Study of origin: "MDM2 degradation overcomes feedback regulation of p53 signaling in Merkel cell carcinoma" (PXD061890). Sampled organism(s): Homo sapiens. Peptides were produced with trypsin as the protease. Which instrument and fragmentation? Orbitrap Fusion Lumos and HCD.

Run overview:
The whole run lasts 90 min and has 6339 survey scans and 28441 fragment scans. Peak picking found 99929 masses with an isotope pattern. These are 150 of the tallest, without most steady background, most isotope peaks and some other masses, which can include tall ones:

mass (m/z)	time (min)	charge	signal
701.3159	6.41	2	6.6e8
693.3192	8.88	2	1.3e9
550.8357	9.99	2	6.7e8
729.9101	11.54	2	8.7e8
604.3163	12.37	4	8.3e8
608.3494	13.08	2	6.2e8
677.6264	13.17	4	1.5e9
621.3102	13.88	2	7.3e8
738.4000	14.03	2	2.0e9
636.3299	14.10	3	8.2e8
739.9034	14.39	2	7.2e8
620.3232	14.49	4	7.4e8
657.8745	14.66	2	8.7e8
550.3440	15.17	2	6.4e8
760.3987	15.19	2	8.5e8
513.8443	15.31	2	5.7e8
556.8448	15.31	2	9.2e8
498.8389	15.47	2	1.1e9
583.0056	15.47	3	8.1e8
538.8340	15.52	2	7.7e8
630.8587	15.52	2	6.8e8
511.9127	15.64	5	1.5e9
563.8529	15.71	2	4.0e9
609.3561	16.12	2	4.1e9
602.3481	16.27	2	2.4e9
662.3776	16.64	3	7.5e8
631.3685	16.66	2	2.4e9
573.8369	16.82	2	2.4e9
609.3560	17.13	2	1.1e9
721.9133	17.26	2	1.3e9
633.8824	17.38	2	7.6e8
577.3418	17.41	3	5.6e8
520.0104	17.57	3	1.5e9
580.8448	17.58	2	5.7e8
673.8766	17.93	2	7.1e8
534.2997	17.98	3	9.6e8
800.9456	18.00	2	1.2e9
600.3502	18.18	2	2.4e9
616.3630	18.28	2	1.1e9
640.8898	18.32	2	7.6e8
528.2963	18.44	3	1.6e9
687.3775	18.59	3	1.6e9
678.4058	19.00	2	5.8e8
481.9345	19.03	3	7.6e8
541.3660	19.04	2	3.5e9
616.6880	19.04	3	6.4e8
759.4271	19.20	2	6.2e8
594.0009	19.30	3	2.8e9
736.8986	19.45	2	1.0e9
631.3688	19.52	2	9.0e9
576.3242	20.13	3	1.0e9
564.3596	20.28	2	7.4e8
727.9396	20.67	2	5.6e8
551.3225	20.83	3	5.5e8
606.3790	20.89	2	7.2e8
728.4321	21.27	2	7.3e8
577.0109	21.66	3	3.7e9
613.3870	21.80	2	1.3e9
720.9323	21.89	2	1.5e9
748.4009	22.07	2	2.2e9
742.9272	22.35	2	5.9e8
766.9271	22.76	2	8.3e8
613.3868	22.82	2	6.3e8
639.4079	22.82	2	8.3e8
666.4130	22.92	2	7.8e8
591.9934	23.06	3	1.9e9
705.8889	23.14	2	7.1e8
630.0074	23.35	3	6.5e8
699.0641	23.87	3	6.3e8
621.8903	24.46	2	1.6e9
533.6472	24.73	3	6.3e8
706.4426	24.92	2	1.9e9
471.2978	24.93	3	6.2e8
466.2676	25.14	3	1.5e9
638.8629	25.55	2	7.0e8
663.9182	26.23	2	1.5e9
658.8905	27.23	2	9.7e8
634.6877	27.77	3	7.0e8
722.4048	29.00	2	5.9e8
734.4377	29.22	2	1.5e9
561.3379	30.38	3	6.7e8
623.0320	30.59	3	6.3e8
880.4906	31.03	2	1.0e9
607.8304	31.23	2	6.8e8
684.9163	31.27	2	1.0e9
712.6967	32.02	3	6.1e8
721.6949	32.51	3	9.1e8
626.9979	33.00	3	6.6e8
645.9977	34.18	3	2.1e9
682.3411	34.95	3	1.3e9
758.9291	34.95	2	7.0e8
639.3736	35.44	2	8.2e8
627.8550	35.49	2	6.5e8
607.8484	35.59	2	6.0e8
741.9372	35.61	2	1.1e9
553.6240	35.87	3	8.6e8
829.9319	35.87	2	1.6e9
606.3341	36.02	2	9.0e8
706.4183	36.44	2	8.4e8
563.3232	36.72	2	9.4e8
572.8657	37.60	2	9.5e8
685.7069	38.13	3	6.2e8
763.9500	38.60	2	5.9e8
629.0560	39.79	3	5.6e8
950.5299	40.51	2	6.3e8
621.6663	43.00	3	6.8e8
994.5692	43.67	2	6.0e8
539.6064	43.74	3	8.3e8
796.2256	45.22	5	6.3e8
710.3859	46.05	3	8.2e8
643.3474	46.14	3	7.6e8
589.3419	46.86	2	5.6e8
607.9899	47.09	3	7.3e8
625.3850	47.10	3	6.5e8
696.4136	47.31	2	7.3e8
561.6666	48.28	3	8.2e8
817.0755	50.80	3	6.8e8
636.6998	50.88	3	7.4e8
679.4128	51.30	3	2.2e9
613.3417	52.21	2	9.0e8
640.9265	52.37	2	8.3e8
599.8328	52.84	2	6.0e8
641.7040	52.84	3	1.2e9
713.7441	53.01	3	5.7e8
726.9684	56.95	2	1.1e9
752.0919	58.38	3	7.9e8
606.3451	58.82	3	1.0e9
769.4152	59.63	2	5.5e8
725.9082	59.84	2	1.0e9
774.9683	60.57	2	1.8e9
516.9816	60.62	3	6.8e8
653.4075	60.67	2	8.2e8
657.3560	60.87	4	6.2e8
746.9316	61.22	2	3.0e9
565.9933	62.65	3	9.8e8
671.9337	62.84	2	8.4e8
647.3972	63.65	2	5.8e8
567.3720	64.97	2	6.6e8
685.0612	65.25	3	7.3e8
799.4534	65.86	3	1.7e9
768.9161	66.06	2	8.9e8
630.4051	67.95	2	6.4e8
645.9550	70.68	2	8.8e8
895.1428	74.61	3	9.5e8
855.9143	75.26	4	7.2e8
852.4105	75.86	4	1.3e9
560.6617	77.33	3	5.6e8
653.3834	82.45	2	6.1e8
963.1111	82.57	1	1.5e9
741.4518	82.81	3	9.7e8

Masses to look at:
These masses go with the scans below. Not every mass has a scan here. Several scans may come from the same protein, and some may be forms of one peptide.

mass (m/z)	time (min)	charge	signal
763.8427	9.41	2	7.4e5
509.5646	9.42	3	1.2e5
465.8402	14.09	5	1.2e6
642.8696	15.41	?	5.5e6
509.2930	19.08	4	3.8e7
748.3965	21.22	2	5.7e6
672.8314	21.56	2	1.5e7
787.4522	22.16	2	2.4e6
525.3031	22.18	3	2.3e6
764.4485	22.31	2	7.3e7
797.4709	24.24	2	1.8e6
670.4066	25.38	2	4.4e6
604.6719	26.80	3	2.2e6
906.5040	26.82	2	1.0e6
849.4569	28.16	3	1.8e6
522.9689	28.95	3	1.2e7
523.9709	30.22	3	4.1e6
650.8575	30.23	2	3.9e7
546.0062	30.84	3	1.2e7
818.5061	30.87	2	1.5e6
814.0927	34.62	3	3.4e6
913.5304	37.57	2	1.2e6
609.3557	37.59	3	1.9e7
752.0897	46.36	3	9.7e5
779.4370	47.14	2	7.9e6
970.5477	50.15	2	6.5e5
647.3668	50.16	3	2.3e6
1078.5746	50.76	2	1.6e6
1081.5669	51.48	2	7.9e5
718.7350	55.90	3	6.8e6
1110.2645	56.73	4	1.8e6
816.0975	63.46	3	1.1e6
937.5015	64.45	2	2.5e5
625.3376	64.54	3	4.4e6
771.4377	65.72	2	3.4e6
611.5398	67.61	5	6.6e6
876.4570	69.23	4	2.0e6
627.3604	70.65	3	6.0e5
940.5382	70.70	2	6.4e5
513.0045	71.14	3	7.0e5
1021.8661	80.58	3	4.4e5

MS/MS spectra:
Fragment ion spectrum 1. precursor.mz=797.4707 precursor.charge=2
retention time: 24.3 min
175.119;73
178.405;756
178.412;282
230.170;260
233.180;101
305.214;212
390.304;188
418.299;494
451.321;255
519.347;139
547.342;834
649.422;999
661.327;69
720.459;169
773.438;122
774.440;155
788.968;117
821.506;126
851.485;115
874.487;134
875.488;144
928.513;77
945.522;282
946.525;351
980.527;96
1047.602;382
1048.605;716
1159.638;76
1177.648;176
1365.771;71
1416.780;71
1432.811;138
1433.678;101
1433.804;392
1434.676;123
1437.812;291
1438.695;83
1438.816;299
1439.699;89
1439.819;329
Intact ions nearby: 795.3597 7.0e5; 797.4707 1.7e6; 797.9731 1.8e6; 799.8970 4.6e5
Rank 1: [+304.2071]-LEPETAPTK[+304.2071]
Reliability: 99%
Marked peaks: cleaved tag at 305.21, a1 at 390.30, b1 at 418.30, y1 at 451.32, a2 at 519.35, b2 at 547.34, y3 at 649.42, y4 at 720.46, b4 at 773.44, y5 at 821.51, b5 at 874.49, b5 M+1 at 875.49, b6 at 945.52, y7 at 1047.60

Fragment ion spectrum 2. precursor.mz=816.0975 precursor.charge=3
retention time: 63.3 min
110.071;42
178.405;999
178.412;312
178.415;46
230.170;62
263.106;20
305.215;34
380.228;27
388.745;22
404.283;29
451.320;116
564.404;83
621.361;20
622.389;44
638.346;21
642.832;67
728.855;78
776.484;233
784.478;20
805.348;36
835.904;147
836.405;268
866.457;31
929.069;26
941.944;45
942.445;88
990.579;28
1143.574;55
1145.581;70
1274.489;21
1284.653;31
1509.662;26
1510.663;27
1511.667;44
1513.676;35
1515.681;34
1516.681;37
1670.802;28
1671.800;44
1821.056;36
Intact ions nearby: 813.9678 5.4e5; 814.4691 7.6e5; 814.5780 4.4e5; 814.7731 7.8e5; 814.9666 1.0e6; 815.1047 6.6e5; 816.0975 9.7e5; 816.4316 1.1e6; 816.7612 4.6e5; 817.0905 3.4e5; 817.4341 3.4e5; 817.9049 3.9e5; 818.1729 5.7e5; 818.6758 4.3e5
Rank 1: [+304.2071]-GFELDRFDGDVDPDLK[+304.2071]
Reliability: 90%
Marked peaks: cleaved tag at 305.22, y4-NH3^2+ at 380.23, y4^2+ at 388.75, y1 at 451.32, y2 at 564.40, b3 at 638.35, b8^2+ at 642.83, b10^2+ at 728.86, y4 at 776.48, b12^2+ at 835.90, b12^2+ M+1 at 836.41, b5 at 866.46, b14^2+ at 941.94, b14^2+ M+1 at 942.45, y6 at 990.58, b8 at 1284.65, b12 at 1670.80, b12 M+1 at 1671.80

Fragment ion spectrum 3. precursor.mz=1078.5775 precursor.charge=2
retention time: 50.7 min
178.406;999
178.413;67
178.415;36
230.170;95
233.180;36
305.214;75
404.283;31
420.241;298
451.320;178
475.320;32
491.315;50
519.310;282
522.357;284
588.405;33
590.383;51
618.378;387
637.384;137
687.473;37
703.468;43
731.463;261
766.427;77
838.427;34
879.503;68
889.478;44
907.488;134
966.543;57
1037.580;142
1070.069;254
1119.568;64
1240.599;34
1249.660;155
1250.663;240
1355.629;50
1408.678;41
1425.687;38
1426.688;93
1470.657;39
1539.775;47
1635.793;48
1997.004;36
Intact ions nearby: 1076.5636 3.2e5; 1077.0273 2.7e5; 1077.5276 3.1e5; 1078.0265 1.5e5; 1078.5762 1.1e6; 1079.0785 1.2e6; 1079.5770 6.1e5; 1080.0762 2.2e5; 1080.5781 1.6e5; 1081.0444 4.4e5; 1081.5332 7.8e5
Rank 1: [+304.2071]-DVVIC[+57.0215]P[+15.9949]DASLEDAK[+304.2071]
Reliability: 60%
Marked peaks: cleaved tag at 305.21, b1 at 420.24, y1 at 451.32, a2 at 491.32, b2 at 519.31, y2 at 522.36, a3 at 590.38, b3 at 618.38, y3 at 637.38, a4 at 703.47, b4 at 731.46, y4 at 766.43, y5 at 879.50, y6 at 966.54, y7 at 1037.58, p-NH3^2+ at 1070.07, b7 at 1119.57, y10 at 1425.69

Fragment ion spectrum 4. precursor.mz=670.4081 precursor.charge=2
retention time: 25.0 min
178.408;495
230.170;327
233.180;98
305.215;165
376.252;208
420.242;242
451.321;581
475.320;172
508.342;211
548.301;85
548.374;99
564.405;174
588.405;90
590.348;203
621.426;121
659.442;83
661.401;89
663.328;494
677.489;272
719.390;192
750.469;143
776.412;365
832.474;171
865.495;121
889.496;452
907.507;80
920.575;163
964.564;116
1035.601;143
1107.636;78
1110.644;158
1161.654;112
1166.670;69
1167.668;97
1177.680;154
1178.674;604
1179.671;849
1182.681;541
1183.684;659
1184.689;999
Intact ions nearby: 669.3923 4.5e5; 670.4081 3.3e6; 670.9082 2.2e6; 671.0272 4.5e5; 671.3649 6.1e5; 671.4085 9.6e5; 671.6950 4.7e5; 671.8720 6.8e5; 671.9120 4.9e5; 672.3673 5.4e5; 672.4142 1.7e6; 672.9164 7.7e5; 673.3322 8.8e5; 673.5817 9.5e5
Rank 1: [+304.2071]-AVDEGIK[+304.2071]
Reliability: 40%
Not ruled out: [+304.2071]-AVEDGIK[+304.2071] 35%
Marked peaks (top candidate): cleaved tag at 305.22, b1 at 376.25, y1 at 451.32, b2 at 475.32, y2 at 564.41, b3 at 590.35, y3 at 621.43, p-H2O^2+ at 661.40, b4 at 719.39, y4 at 750.47, b5 at 776.41, y5 at 865.50, b6 at 889.50, y6 at 964.56

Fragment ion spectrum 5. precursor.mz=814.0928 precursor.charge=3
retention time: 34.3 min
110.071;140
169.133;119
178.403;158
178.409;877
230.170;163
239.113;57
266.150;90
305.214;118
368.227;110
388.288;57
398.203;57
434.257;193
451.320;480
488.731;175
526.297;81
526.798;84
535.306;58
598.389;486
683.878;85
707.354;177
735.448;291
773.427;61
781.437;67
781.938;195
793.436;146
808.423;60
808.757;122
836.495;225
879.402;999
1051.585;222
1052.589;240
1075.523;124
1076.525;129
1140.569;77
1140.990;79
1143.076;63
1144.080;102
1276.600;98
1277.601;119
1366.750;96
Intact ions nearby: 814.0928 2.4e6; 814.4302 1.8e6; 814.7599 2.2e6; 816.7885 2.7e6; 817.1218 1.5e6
Rank 1: [+304.2071]-ETGDGDPVSNISQTHFK[+304.2071]
Reliability: 99%
Marked peaks: Imm-H at 110.07, internal TH at 239.11, cleaved tag at 305.21, y3^2+ at 368.23, internal PVSN at 398.20, b1 at 434.26, y1 at 451.32, y6^2+ at 526.30, y6^2+ M+1 at 526.80, b2 at 535.31, y2 at 598.39, b4 at 707.35, y3 at 735.45, y11^2+ at 781.44, p-NH3^3+ at 808.42, p-NH3^3+ M+1 at 808.76, y4 at 836.50, b6 at 879.40, y6 at 1051.59, y6 M+1 at 1052.59, b8 at 1075.52, b8 M+1 at 1076.53, b10 at 1276.60, b10 M+1 at 1277.60

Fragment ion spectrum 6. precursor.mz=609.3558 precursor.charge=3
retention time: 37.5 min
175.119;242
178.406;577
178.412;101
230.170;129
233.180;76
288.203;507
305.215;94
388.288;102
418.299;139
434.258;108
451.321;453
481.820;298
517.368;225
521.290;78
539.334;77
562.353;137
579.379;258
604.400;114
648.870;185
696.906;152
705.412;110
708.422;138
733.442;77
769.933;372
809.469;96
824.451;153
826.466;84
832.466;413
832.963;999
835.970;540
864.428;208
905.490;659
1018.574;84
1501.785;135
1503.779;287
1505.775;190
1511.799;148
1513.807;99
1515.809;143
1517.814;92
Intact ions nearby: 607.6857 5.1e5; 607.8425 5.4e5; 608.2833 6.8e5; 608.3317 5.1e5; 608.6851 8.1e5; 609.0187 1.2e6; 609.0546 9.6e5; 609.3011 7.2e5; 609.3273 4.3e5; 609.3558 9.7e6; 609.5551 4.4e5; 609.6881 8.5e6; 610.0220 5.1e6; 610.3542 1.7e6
Rank 1: [+304.2071]-ESVEDK[+304.2071]LELR
Reliability: 99%
Marked peaks: y1 at 175.12, y2 at 288.20, cleaved tag at 305.22, b1 at 434.26, y5^2+ at 481.82, b2 at 521.29, y6^2+ at 539.33, b6^2+ at 648.87, y9^2+ at 696.91, b7^2+ at 705.41, b8^2+ at 769.93, b5 at 864.43

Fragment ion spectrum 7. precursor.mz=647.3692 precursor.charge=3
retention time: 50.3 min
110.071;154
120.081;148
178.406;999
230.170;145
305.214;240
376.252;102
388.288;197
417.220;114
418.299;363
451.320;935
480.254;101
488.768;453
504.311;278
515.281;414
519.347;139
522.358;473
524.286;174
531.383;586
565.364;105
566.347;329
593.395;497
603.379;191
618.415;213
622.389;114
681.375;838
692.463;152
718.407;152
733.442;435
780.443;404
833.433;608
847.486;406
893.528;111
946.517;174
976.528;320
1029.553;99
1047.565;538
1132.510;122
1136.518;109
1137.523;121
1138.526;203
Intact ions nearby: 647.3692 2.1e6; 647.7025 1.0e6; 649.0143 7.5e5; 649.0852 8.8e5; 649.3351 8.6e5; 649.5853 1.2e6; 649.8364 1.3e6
Rank 1: [+304.2071]-LISDNEALVDDK[+304.2071]
Reliability: 99%
Marked peaks: cleaved tag at 305.21, b1 at 418.30, y1 at 451.32, b2 at 531.38, y2 at 566.35, b3 at 618.42, y3 at 681.38, b4 at 733.44, y4 at 780.44, b5 at 847.49, y5 at 893.53, b6 at 976.53, b7-H2O at 1029.55, b7 at 1047.57

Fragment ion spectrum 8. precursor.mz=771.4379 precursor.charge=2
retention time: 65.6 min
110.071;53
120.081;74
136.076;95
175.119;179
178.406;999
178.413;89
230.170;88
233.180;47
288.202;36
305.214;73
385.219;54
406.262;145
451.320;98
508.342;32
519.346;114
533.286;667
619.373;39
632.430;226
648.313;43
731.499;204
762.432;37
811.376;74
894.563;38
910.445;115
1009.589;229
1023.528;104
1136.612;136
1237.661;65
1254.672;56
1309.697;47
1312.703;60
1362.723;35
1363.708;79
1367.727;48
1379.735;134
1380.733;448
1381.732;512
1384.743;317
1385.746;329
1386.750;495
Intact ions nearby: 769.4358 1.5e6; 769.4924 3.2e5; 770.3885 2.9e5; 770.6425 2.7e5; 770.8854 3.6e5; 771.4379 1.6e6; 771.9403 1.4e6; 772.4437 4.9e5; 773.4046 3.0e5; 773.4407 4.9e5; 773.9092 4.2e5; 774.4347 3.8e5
Rank 1: [+304.2071]-TLLVYDMNLR
Reliability: 99%
Marked peaks: Imm-Y at 136.08, y1 at 175.12, y2 at 288.20, cleaved tag at 305.21, y3-NH3 at 385.22, b1 at 406.26, b2 at 519.35, y4 at 533.29, b3 at 632.43, y5 at 648.31, b4 at 731.50, p-H2O^2+ at 762.43, y6 at 811.38, b5 at 894.56, y7 at 910.45, b6 at 1009.59, y8 at 1023.53, y9 at 1136.61, b8 at 1254.67

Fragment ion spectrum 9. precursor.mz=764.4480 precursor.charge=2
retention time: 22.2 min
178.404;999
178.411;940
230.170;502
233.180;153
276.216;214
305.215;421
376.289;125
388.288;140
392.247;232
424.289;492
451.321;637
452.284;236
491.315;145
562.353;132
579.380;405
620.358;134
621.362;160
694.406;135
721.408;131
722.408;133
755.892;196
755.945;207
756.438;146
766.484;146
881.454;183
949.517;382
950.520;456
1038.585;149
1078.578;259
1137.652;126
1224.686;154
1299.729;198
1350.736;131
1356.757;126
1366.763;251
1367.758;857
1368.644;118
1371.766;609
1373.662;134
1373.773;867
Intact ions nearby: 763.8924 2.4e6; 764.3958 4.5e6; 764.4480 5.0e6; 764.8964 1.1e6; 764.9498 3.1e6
Rank 1: [+304.2071]-SVETLDQK[+304.2071]
Reliability: 99%
Marked peaks: cleaved tag at 305.22, b1 at 392.25, y1 at 451.32, b2 at 491.32, y2-NH3 at 562.35, y2 at 579.38, b3 at 620.36, y3 at 694.41, b4 at 721.41, b6 at 949.52, b6 M+1 at 950.52

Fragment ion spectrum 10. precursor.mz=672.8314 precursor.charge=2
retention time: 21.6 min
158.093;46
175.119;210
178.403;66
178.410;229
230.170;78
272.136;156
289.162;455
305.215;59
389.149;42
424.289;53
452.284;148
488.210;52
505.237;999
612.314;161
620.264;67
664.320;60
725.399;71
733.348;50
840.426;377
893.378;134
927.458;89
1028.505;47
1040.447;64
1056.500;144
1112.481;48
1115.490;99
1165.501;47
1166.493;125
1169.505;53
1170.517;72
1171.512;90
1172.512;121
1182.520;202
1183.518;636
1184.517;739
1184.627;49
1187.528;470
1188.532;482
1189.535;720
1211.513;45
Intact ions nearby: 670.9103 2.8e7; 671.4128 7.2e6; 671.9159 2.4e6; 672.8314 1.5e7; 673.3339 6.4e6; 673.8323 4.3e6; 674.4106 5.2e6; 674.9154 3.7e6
Rank 1: [+304.2071]-FC[+57.0215]IDSENR
Reliability: 99%
Marked peaks: y1-NH3 at 158.09, y1 at 175.12, y2-NH3 at 272.14, y2 at 289.16, cleaved tag at 305.22, internal C[+57.0215]ID at 389.15, a1 at 424.29, b1 at 452.28, y4-NH3 at 488.21, y4 at 505.24, b2 at 612.31, y5 at 620.26, p-NH3^2+ at 664.32, b3 at 725.40, y6 at 733.35, b4 at 840.43, y7 at 893.38, b5 at 927.46, a6 at 1028.51, b6 at 1056.50

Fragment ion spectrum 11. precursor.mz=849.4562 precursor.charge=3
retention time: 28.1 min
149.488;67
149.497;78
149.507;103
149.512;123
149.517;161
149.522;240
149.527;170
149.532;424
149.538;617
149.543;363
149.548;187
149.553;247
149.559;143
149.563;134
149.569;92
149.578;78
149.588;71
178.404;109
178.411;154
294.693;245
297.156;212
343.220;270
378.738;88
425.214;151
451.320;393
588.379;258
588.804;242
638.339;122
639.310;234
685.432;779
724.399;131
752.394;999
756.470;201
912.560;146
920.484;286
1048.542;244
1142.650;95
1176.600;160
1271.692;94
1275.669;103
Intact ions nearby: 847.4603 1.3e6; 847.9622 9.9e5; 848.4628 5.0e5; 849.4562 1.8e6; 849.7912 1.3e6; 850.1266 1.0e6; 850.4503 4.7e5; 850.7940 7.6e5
Rank 1: [+304.2071]-SSC[+57.0215]LPAQQVETEGVAPHK[+304.2071]
Reliability: 99%
Marked peaks: y2^2+ at 294.69, internal PAQ at 297.16, y3^2+ at 343.22, y4^2+ at 378.74, internal PAQQ at 425.21, y1 at 451.32, y2 at 588.38, b3 at 639.31, y3 at 685.43, a4 at 724.40, b4 at 752.39, y4 at 756.47, y6 at 912.56, b6 at 920.48, b7 at 1048.54, y8 at 1142.65, b8 at 1176.60, y9 at 1271.69, b9 at 1275.67

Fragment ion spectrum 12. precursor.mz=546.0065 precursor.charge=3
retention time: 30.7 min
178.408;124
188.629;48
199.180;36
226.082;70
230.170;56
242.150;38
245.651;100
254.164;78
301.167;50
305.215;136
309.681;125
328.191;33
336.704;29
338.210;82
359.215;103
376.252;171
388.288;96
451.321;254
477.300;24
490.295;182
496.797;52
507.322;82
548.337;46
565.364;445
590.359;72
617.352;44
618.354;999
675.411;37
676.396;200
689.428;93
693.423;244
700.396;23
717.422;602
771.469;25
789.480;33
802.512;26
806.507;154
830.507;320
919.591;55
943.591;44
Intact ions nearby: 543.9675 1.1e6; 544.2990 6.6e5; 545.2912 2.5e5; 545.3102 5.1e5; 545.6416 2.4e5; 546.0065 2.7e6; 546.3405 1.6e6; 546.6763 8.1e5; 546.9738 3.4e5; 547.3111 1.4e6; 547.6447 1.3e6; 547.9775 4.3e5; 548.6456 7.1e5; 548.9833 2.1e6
Rank 1: [+304.2071]-ANQVLLQNK[+304.2071]
Reliability: 99%
Marked peaks: internal LQ at 242.15, cleaved tag at 305.22, b1 at 376.25, y1 at 451.32, b2 at 490.30, y2-NH3 at 548.34, y2 at 565.36, a3 at 590.36, b3 at 618.35, y3-H2O at 675.41, y3-NH3 at 676.40, a4 at 689.43, y3 at 693.42, b4-NH3 at 700.40, b4 at 717.42, y4-NH3 at 789.48, a5 at 802.51, y4 at 806.51, b5 at 830.51, y5 at 919.59, b6 at 943.59

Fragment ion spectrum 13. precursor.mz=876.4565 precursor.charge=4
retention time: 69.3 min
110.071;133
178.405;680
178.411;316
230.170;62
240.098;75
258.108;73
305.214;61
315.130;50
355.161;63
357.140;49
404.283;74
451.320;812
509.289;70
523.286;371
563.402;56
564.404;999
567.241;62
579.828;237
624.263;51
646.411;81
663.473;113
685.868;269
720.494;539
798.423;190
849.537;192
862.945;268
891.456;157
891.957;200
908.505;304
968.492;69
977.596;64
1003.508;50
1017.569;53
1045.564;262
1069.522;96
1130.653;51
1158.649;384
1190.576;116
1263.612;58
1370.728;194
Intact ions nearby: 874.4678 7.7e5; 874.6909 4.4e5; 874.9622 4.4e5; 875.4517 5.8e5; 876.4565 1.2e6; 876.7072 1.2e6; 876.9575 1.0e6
Rank 1: [+304.2071]-VLEFDHLPDPQEGPGSDTGTQQEGVLK[+304.2071] isolated at M+1
Reliability: 99%
Marked peaks: Imm-H at 110.07, internal QE-H2O at 240.10, internal QE at 258.11, cleaved tag at 305.21, internal QEG at 315.13, internal PQE at 355.16, internal PGSD at 357.14, b1 at 404.28, y1 at 451.32, b6^2+ at 523.29, y2 at 564.40, internal PDPQE at 567.24, b7^2+ at 579.83, internal PDPQEG at 624.26, b3 at 646.41, y3 at 663.47, b9^2+ at 685.87, y4 at 720.49, b11^2+ at 798.42, y5 at 849.54, b12^2+ at 862.95, b13^2+ at 891.46, b13^2+ M+1 at 891.96, b5 at 908.51, b15^2+ at 968.49, y6 at 977.60, a6 at 1017.57, b6 at 1045.56, b17^2+ at 1069.52, a7 at 1130.65, b7 at 1158.65, b20-NH3^2+ at 1190.58, b9 at 1370.73

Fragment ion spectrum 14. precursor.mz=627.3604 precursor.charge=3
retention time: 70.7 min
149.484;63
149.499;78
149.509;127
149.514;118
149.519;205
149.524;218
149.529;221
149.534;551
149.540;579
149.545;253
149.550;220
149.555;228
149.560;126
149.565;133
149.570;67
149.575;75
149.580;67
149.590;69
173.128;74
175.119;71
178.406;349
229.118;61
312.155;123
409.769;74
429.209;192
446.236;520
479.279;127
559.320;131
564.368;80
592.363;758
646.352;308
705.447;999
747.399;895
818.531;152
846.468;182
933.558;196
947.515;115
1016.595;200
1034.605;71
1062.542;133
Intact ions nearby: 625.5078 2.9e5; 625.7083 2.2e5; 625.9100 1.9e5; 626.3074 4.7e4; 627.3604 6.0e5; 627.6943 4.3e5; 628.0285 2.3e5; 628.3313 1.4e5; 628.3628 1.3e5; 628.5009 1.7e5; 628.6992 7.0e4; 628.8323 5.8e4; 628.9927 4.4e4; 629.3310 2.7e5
Rank 1: [+304.2071]-SSLLLDTVTSIPSSR
Reliability: 99%
Marked peaks: y1 at 175.12, internal LD at 229.12, y4-NH3 at 429.21, y4 at 446.24, b2 at 479.28, y5 at 559.32, a3 at 564.37, b3 at 592.36, y6 at 646.35, b4 at 705.45, y7 at 747.40, b5 at 818.53, y8 at 846.47, b6 at 933.56, y9 at 947.52, b7-H2O at 1016.60, b7 at 1034.61, y10 at 1062.54

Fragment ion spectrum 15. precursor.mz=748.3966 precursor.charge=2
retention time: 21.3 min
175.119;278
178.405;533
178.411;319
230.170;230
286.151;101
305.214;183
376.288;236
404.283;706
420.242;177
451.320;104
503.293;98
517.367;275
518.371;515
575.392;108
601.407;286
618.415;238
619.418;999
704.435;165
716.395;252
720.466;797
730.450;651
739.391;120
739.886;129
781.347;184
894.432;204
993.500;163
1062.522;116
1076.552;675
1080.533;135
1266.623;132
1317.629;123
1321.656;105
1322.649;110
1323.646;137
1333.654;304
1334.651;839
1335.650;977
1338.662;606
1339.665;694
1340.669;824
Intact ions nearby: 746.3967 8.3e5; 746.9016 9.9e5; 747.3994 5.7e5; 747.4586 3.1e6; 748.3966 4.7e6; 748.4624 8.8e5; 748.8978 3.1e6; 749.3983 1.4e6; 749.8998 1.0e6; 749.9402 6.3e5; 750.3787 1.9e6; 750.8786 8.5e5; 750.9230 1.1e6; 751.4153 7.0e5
Rank 1: [+304.2071]-DC[+57.0215]NSLVSIQR
Reliability: 99%
Marked peaks: y1 at 175.12, y2-NH3 at 286.15, cleaved tag at 305.21, b1 at 420.24, y4 at 503.29, p-H2O^2+ at 739.39, p-NH3^2+ at 739.89, b4 at 781.35, b5 at 894.43, b6 at 993.50, b7-H2O at 1062.52, y9 at 1076.55, b7 at 1080.53

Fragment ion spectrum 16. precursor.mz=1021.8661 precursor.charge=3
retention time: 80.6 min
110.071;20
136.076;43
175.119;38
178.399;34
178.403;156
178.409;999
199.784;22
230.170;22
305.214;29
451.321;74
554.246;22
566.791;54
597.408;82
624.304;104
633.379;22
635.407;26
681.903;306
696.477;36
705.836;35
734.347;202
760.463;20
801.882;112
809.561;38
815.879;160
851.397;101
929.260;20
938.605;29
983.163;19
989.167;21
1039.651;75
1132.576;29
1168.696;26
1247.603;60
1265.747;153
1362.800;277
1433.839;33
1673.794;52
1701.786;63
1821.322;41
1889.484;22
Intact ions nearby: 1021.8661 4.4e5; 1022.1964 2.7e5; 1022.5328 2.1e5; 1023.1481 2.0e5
Rank 1: [+304.2071]-RGELPC[+57.0215]DDYGYAPPETEIVPLVLR
Reliability: 99%
Marked peaks: Imm-Y at 136.08, y1 at 175.12, cleaved tag at 305.21, internal PPETE at 554.25, b7^2+ at 566.79, y5 at 597.41, b8^2+ at 624.30, y11^2+ at 633.38, y12^2+ at 681.90, y6 at 696.48, b9^2+ at 705.84, b10^2+ at 734.35, b4 at 760.46, y7 at 809.56, b11^2+ at 815.88, b12^2+ at 851.40, y8 at 938.61, y9 at 1039.65, b7 at 1132.58, y10 at 1168.70, b8 at 1247.60, y11 at 1265.75, y12 at 1362.80, y13 at 1433.84, a12 at 1673.79, b12 at 1701.79

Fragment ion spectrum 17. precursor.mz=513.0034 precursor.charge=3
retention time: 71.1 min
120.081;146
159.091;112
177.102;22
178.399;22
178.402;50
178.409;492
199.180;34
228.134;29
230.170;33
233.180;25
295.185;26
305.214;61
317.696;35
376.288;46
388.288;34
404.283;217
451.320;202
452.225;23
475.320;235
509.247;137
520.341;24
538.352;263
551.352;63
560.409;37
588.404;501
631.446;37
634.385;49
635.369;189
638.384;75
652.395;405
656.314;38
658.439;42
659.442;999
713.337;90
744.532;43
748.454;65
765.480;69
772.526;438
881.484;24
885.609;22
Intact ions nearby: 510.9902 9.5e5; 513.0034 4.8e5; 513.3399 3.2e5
Rank 1: [+304.2071]-VALALLNSK[+304.2071]
Reliability: 99%
Marked peaks: internal LN at 228.13, cleaved tag at 305.21, y3-H2O^2+ at 317.70, a1 at 376.29, b1 at 404.28, y1 at 451.32, b2 at 475.32, y2-H2O at 520.34, y2 at 538.35, a3 at 560.41, b3 at 588.40, a4 at 631.45, y3-H2O at 634.39, y3-NH3 at 635.37, y3 at 652.40, b4 at 659.44, a5 at 744.53, y4-NH3 at 748.45, y4 at 765.48, b5 at 772.53, b6 at 885.61

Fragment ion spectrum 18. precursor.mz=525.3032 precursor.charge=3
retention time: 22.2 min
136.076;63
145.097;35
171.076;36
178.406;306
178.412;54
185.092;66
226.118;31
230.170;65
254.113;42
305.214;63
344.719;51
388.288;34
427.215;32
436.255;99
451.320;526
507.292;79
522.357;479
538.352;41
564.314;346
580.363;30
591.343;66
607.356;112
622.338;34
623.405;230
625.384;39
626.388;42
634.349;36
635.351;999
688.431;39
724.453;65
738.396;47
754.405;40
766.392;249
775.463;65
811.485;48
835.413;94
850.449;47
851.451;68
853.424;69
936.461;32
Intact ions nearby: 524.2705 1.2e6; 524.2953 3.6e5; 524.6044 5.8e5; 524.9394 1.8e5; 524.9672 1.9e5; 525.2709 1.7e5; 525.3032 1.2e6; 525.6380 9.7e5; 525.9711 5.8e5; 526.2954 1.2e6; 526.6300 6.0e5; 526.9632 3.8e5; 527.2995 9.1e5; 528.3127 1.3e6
Rank 1: [+304.2071]-ETSLDVSSK[+304.2071]
Reliability: 99%
Marked peaks: cleaved tag at 305.21, y1 at 451.32, y2 at 538.35, b3 at 622.34, y3 at 625.38, y4 at 724.45, b5 at 850.45

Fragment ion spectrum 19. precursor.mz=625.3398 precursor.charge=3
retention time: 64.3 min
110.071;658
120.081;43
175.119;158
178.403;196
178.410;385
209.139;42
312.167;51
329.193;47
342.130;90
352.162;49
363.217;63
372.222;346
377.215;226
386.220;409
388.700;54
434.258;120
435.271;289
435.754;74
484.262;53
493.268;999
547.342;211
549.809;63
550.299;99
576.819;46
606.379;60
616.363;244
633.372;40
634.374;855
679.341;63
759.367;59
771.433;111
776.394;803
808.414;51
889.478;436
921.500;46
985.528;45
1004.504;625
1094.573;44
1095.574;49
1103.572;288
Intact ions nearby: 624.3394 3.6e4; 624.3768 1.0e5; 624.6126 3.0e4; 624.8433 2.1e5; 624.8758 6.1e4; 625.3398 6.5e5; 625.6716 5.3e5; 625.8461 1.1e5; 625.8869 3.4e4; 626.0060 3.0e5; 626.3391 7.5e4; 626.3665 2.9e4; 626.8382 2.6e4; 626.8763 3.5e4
Rank 1: [+304.2071]-ELSHVDLPEDFLR
Reliability: 99%
Marked peaks: Imm-H at 110.07, Imm-F at 120.08, y1 at 175.12, internal PED at 342.13, internal HVD at 352.16, b4-H2O^2+ at 377.22, b4^2+ at 386.22, y6^2+ at 388.70, b1 at 434.26, y3 at 435.27, b5^2+ at 435.75, b6-H2O^2+ at 484.26, b6^2+ at 493.27, b2 at 547.34, b7^2+ at 549.81, y4 at 550.30, a3 at 606.38, b3-H2O at 616.36, b3 at 634.37, y5 at 679.34, y6-NH3 at 759.37, b4 at 771.43, y6 at 776.39, y7 at 889.48, b6 at 985.53, y8 at 1004.50, y9 at 1103.57

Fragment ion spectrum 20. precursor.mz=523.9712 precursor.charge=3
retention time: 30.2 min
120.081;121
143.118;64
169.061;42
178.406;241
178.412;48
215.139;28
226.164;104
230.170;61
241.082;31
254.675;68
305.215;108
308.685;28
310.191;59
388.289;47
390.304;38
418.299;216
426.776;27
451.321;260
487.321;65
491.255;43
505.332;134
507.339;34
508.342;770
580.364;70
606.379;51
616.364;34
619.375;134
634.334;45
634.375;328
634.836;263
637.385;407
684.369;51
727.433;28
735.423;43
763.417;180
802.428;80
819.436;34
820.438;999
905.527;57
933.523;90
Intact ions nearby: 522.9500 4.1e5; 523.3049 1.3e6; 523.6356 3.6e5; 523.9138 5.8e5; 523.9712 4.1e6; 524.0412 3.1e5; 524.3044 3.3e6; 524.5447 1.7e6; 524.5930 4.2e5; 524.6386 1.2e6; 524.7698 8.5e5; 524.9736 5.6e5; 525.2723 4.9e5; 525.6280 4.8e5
Rank 1: [+304.2071]-LSEEGLEGK[+304.2071]
Reliability: 99%
Marked peaks: y1^2+ at 226.16, y2^2+ at 254.68, cleaved tag at 305.22, y3-H2O^2+ at 310.19, a1 at 390.30, b1 at 418.30, y1 at 451.32, b2-H2O at 487.32, b2 at 505.33, y2 at 508.34, a3 at 606.38, b3-H2O at 616.36, y3-H2O at 619.38, b3 at 634.38, y3 at 637.39, a4 at 735.42, b4 at 763.42, b5-H2O at 802.43, b5 at 820.44, a6 at 905.53, b6 at 933.52

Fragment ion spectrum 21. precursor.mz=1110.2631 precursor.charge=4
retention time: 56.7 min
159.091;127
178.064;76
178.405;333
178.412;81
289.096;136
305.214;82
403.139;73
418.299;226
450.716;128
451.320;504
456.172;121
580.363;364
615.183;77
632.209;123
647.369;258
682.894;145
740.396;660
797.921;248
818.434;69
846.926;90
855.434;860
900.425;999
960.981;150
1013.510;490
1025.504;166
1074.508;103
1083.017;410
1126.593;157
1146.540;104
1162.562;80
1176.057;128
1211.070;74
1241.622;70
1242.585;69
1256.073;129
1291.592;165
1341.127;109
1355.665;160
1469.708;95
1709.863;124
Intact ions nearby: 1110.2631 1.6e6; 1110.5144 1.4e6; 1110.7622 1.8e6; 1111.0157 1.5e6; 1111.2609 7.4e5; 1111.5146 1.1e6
Rank 1: [+304.2071]-IGGDGNNK[+304.2071]DDDPNEDWC[+57.0215]AVC[+57.0215]QNGGDLLC[+57.0215]C[+57.0215]EK[+304.2071]
Reliability: 99%
Marked peaks: Imm-W at 159.09, internal C[+57.0215]Q at 289.10, cleaved tag at 305.21, internal C[+57.0215]QN at 403.14, b1 at 418.30, y4^2+ at 450.72, y1 at 451.32, internal DPNE at 456.17, y2 at 580.36, b4 at 647.37, b8^2+ at 682.89, y3 at 740.40, b10^2+ at 797.92, b6 at 818.43, b11-NH3^2+ at 846.93, b11^2+ at 855.43, y4 at 900.43, b13^2+ at 960.98, y5 at 1013.51, b14^2+ at 1025.50, b15-NH3^2+ at 1074.51, b15^2+ at 1083.02, y6 at 1126.59, b16^2+ at 1176.06, y7 at 1241.62, b17^2+ at 1256.07, b18^2+ at 1291.59, b19^2+ at 1341.13, y9 at 1355.67, y10 at 1469.71, b11 at 1709.86

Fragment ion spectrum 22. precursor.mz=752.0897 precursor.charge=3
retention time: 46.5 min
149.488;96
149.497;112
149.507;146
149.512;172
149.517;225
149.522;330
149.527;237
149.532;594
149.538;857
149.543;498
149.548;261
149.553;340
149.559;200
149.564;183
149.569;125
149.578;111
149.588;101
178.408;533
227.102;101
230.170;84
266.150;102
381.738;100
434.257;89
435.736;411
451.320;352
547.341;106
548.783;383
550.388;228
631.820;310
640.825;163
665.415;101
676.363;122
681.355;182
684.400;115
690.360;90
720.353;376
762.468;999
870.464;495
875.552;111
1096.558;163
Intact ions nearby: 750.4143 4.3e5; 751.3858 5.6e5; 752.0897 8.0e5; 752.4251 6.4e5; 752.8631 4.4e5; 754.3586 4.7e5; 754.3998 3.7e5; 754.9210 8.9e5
Rank 1: [+304.2071]-ELHADPEPSVIPDVK[+304.2071]
Reliability: 99%
Marked peaks: internal PE at 227.10, y4^2+ at 381.74, b1 at 434.26, b5^2+ at 435.74, y1 at 451.32, b2 at 547.34, b7^2+ at 548.78, y2 at 550.39, b9-H2O^2+ at 631.82, b9^2+ at 640.83, y3 at 665.42, b10-H2O^2+ at 681.36, b3 at 684.40, b10^2+ at 690.36, y4 at 762.47, b5 at 870.46, y5 at 875.55, b7 at 1096.56

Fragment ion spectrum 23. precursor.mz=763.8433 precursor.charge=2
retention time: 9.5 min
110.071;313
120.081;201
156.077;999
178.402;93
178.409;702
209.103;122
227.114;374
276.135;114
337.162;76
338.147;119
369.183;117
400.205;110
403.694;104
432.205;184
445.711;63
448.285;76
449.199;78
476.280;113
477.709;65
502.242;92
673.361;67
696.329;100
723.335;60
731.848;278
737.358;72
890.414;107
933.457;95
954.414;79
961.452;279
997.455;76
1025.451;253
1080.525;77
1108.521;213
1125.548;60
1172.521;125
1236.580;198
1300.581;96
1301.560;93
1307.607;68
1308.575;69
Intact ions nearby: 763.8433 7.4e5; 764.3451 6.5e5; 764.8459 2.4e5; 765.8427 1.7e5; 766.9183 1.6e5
Rank 1: [+304.2071]-GNM[+15.9949]NC[+57.0215]GAFQAH
Reliability: 99%
Marked peaks: Imm-H at 110.07, Imm-F at 120.08, y1 at 156.08, y2-H2O at 209.10, y2 at 227.11, internal FQ at 276.14, y3-H2O at 337.16, y3-NH3 at 338.15, a2 at 448.29, b2 at 476.28, y4 at 502.24, b4-CH4SO at 673.36, p-CH4SO^2+ at 731.85, b4 at 737.36, b6-CH4SO at 890.41, b6 at 954.41, b7-CH4SO at 961.45, a7 at 997.46, b7 at 1025.45, b8-CH4SO at 1108.52, b8 at 1172.52, b9-CH4SO at 1236.58, b9 at 1300.58

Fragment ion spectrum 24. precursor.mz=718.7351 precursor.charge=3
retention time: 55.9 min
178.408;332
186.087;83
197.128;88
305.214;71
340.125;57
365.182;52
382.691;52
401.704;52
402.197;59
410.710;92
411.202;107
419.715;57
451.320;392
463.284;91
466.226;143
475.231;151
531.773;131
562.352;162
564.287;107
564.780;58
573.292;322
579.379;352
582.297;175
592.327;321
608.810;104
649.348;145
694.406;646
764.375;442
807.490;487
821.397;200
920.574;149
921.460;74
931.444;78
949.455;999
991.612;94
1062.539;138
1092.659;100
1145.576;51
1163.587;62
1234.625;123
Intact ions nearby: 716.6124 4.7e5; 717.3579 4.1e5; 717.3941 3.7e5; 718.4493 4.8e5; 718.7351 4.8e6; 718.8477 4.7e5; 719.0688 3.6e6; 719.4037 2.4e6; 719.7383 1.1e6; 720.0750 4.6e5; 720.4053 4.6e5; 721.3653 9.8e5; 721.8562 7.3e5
Rank 1: [+304.2071]-GTEGDGQITAILDQK[+304.2071]
Reliability: 99%
Marked peaks: internal GQ at 186.09, cleaved tag at 305.21, y1 at 451.32, b2 at 463.28, y2-NH3 at 562.35, y2 at 579.38, b3 at 592.33, b4 at 649.35, y3 at 694.41, b5 at 764.38, y4 at 807.49, b6 at 821.40, y5 at 920.57, a7 at 921.46, b7-H2O at 931.44, b7 at 949.46, y6 at 991.61, b8 at 1062.54, y7 at 1092.66, b9-H2O at 1145.58, b9 at 1163.59, b10 at 1234.63

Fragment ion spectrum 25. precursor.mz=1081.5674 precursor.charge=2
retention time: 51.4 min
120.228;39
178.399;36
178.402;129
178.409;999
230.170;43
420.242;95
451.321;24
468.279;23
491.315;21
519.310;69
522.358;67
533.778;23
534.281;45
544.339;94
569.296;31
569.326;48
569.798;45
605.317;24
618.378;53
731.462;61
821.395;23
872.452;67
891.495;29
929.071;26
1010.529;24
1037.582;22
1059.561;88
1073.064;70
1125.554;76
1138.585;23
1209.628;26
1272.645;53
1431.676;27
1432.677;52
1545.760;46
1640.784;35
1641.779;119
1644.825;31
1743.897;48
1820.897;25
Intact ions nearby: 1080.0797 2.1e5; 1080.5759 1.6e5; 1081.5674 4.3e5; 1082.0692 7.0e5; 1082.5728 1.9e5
Rank 1: no reliable match

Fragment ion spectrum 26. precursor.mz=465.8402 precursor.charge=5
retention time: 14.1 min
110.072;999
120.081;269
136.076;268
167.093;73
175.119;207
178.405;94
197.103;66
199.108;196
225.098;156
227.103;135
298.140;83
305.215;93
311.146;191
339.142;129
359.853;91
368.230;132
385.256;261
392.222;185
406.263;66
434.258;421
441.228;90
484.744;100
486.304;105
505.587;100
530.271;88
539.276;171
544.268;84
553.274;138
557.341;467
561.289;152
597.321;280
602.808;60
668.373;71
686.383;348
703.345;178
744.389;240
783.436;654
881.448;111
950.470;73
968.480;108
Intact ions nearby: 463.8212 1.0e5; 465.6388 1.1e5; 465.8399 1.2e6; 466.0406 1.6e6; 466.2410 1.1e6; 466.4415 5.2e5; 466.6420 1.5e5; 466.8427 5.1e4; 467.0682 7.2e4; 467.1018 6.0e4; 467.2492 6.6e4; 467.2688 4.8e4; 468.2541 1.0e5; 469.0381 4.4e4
Rank 1: [+304.2071]-EYFHSHVSGGHPEATPLR
Reliability: 99%
Marked peaks: Imm-H at 110.07, Imm-F at 120.08, Imm-Y at 136.08, y1 at 175.12, internal HS-CO at 197.10, internal TP at 199.11, internal HS at 225.10, internal PE at 227.10, internal PEA at 298.14, cleaved tag at 305.22, internal SGGH at 339.14, y3-NH3 at 368.23, y3 at 385.26, y7^2+ at 392.22, a1 at 406.26, b1 at 434.26, b4^2+ at 441.23, b5^2+ at 484.74, y4 at 486.30, b6-H2O^2+ at 544.27, b6^2+ at 553.27, y5 at 557.34, y11^2+ at 561.29, b2 at 597.32, b7^2+ at 602.81, y6-H2O at 668.37, y6 at 686.38, b10^2+ at 703.35, b3 at 744.39, y7 at 783.44, b4 at 881.45, b5-H2O at 950.47, b5 at 968.48

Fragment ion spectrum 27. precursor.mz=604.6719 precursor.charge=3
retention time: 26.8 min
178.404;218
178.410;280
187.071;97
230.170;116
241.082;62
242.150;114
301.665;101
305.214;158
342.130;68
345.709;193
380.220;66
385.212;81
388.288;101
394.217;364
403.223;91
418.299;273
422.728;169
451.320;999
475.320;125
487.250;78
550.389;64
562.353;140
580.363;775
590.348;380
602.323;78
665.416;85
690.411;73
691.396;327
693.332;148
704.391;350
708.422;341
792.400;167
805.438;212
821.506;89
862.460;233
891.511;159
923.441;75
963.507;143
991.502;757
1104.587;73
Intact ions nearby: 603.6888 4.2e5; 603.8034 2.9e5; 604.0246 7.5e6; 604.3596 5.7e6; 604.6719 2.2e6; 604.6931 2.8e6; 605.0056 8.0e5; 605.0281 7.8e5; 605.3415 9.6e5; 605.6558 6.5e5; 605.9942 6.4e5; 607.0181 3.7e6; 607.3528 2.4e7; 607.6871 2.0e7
Rank 1: [+304.2071]-LGDNTGELQEK[+304.2071]
Reliability: 99%
Marked peaks: internal GE at 187.07, internal LQ at 242.15, cleaved tag at 305.21, y3-H2O^2+ at 345.71, b1 at 418.30, y1 at 451.32, b2 at 475.32, a3 at 562.35, y2 at 580.36, b3 at 590.35, y3-H2O at 690.41, y3-NH3 at 691.40, b4 at 704.39, y3 at 708.42, b5 at 805.44, y4 at 821.51, b6 at 862.46, a7 at 963.51, b7 at 991.50, b8 at 1104.59

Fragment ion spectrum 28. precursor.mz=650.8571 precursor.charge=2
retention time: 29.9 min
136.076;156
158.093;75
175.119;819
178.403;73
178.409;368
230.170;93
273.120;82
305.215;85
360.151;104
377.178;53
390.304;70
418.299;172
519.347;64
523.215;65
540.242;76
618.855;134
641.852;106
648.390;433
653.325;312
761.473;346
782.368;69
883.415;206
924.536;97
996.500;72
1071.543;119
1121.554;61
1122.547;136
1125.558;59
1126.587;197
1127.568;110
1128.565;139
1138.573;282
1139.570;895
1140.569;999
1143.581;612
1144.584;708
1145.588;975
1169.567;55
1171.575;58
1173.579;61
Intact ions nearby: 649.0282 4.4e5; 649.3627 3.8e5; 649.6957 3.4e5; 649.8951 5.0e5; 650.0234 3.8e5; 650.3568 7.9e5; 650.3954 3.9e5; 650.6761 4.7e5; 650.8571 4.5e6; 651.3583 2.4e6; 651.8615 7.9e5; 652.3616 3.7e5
Rank 1: [+304.2071]-LTEIYSDR
Reliability: 99%
Marked peaks: Imm-Y at 136.08, y1-NH3 at 158.09, y1 at 175.12, y2-NH3 at 273.12, cleaved tag at 305.22, y3-NH3 at 360.15, y3 at 377.18, a1 at 390.30, b1 at 418.30, b2 at 519.35, y4-NH3 at 523.22, y4 at 540.24, p-H2O^2+ at 641.85, b3 at 648.39, y5 at 653.33, b4 at 761.47, y6 at 782.37, y7 at 883.42, b5 at 924.54, b7 at 1126.59

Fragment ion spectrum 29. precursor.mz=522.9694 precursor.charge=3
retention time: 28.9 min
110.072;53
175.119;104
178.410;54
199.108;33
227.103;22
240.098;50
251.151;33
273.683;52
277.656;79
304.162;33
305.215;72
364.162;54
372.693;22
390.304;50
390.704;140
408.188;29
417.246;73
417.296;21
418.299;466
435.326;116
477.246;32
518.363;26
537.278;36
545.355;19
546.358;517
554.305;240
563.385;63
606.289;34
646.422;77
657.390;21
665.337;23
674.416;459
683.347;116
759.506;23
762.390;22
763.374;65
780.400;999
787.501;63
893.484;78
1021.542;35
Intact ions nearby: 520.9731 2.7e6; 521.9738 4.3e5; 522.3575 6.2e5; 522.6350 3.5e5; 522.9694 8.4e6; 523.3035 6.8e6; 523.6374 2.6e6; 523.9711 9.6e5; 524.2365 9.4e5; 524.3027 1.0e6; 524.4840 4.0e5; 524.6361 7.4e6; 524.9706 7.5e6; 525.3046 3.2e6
Rank 1: [+304.2071]-LQQLPEHLER
Reliability: 99%
Marked peaks: Imm-H at 110.07, y1 at 175.12, internal PE-CO at 199.11, internal PE at 227.10, internal HL at 251.15, y4^2+ at 277.66, y2 at 304.16, cleaved tag at 305.22, internal PEH at 364.16, a1 at 390.30, y6^2+ at 390.70, y3 at 417.25, b1 at 418.30, internal LPEH at 477.25, a2 at 518.36, y4-NH3 at 537.28, b2 at 546.36, y4 at 554.31, internal PEHLE at 606.29, a3 at 646.42, b3-NH3 at 657.39, y5-H2O at 665.34, b3 at 674.42, y5 at 683.35, a4 at 759.51, y6-H2O at 762.39, y6-NH3 at 763.37, y6 at 780.40, b4 at 787.50, y7 at 893.48, y8 at 1021.54

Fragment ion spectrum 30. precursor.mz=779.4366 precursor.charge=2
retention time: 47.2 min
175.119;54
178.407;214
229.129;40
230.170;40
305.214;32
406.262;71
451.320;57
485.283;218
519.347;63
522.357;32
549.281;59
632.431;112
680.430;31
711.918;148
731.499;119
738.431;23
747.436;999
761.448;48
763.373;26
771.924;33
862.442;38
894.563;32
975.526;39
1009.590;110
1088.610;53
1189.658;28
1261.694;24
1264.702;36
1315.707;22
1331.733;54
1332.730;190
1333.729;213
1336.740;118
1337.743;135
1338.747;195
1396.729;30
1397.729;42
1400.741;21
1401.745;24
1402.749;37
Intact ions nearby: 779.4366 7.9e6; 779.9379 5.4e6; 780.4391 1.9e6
Against scan 8, this peptide measures about 16.00 Da heavier. Shared peaks include scan 8's b1, b2, b3, b4, b5, b6 and y1. Moved by the same mass: that scan's y4 to 549.28.
Rank 1: [+304.2071]-TLLVYDM[+15.9949]NLR
Reliability: 99%
Marked peaks: y1 at 175.12, cleaved tag at 305.21, b1 at 406.26, y4-CH4SO at 485.28, b2 at 519.35, y4 at 549.28, b3 at 632.43, b4 at 731.50, p-CH4SO^2+ at 747.44, y6-CH4SO at 763.37, y7-CH4SO at 862.44, b5 at 894.56, y8-CH4SO at 975.53, b6 at 1009.59, y9-CH4SO at 1088.61

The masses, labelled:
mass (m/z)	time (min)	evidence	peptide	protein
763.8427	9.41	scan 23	[+304.2071]-GNM[+15.9949]NC[+57.0215]GAFQAH	TRIM33
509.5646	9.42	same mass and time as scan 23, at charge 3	[+304.2071]-GNM[+15.9949]NC[+57.0215]GAFQAH	TRIM33
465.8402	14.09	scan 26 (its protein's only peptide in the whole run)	[+304.2071]-EYFHSHVSGGHPEATPLR	HELZ2 (rests on one peptide)
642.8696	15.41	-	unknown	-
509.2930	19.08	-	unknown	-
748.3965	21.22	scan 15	[+304.2071]-DC[+57.0215]NSLVSIQR	PRR14L
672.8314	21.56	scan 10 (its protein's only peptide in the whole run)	[+304.2071]-FC[+57.0215]IDSENR	STK38L (rests on one peptide)
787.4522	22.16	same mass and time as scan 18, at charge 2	[+304.2071]-ETSLDVSSK[+304.2071]	MAP1A
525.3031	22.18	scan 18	[+304.2071]-ETSLDVSSK[+304.2071]	MAP1A
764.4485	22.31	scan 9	[+304.2071]-SVETLDQK[+304.2071]	PRR14L
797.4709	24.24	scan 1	[+304.2071]-LEPETAPTK[+304.2071]	PRR14L
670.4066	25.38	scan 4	[+304.2071]-AVDEGIK[+304.2071] (only a guess)	-
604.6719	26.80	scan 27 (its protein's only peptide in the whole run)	[+304.2071]-LGDNTGELQEK[+304.2071]	SSH2 (rests on one peptide)
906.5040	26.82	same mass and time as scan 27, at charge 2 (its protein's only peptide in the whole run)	[+304.2071]-LGDNTGELQEK[+304.2071]	SSH2 (rests on one peptide)
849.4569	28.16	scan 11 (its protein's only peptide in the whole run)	[+304.2071]-SSC[+57.0215]LPAQQVETEGVAPHK[+304.2071]	ICE2 (rests on one peptide)
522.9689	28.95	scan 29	[+304.2071]-LQQLPEHLER	PDZRN3
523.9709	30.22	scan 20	[+304.2071]-LSEEGLEGK[+304.2071]	PRR14L
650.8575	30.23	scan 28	[+304.2071]-LTEIYSDR	TRIM33
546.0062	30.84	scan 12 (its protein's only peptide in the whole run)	[+304.2071]-ANQVLLQNK[+304.2071]	BRAP (rests on one peptide)
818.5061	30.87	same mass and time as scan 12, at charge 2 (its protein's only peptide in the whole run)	[+304.2071]-ANQVLLQNK[+304.2071]	BRAP (rests on one peptide)
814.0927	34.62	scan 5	[+304.2071]-ETGDGDPVSNISQTHFK[+304.2071]	PRR14L
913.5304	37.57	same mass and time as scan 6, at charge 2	[+304.2071]-ESVEDK[+304.2071]LELR	THOC7
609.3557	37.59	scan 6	[+304.2071]-ESVEDK[+304.2071]LELR	THOC7
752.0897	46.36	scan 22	[+304.2071]-ELHADPEPSVIPDVK[+304.2071]	PRR14L
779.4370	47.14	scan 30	[+304.2071]-TLLVYDM[+15.9949]NLR	THOC7
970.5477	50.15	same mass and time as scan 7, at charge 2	[+304.2071]-LISDNEALVDDK[+304.2071]	HIVEP1
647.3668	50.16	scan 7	[+304.2071]-LISDNEALVDDK[+304.2071]	HIVEP1
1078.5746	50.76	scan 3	[+304.2071]-DVVIC[+57.0215]P[+15.9949]DASLEDAK[+304.2071] (uncertain)	PARK7, if the peptide is right
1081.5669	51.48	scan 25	unknown	-
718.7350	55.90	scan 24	[+304.2071]-GTEGDGQITAILDQK[+304.2071]	RUFY3
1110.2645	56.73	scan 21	[+304.2071]-IGGDGNNK[+304.2071]DDDPNEDWC[+57.0215]AVC[+57.0215]QNGGDLLC[+57.0215]C[+57.0215]EK[+304.2071]	TRIM33
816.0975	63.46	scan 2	[+304.2071]-GFELDRFDGDVDPDLK[+304.2071]	PDZRN3
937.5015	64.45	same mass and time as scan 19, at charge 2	[+304.2071]-ELSHVDLPEDFLR	PRR14L
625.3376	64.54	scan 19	[+304.2071]-ELSHVDLPEDFLR	PRR14L
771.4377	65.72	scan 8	[+304.2071]-TLLVYDMNLR	THOC7
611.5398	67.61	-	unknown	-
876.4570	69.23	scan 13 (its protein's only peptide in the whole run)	[+304.2071]-VLEFDHLPDPQEGPGSDTGTQQEGVLK[+304.2071] isolated at M+1	SSH2 (rests on one peptide)
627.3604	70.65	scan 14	[+304.2071]-SSLLLDTVTSIPSSR	MAP1A
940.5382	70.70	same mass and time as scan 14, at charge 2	[+304.2071]-SSLLLDTVTSIPSSR	MAP1A
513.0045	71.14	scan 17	[+304.2071]-VALALLNSK[+304.2071]	HIVEP1
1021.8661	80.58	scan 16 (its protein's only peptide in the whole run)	[+304.2071]-RGELPC[+57.0215]DDYGYAPPETEIVPLVLR	SCAP (rests on one peptide)

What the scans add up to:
- Scans 1, 5, 9, 15, 19, 20 and 22: 7 peptides of Protein PRR14L (PRR14L, Q5THK1). These scans cover residues 35-49, 168-180, 540-549, 898-906, 958-965, 1362-1378 and 1576-1584 of its 2151 residues.
- Scans 2 and 29: 2 peptides of E3 ubiquitin-protein ligase PDZRN3 (PDZRN3, Q9UPQ7). These scans cover residues 2-17 and 95-104 of its 1066 residues.
- Scans 6, 8 and 30: 2 peptides of THO complex subunit 7 (THOC7, Q6I9Y2). These scans cover residues 67-76 and 154-163 of its 204 residues.
- Scans 7 and 17: 2 peptides of Zinc finger protein 40 (HIVEP1, P15822). These scans cover residues 751-762 and 1984-1992 of its 2718 residues.
- Scans 13 and 27: 2 peptides of Protein phosphatase Slingshot homolog 2 (SSH2, Q76I76). These scans cover residues 959-985 and 1192-1202 of its 1423 residues.
- Scans 14 and 18: 2 peptides of Microtubule-associated protein 1A (MAP1A, P78559). These scans cover residues 865-879 and 1207-1215 of its 2803 residues.
- Scans 21, 23 and 28: 3 peptides of E3 ubiquitin-protein ligase TRIM33 (TRIM33, Q9UPN9). These scans cover residues 578-588, 874-904 and 1077-1084 of its 1127 residues.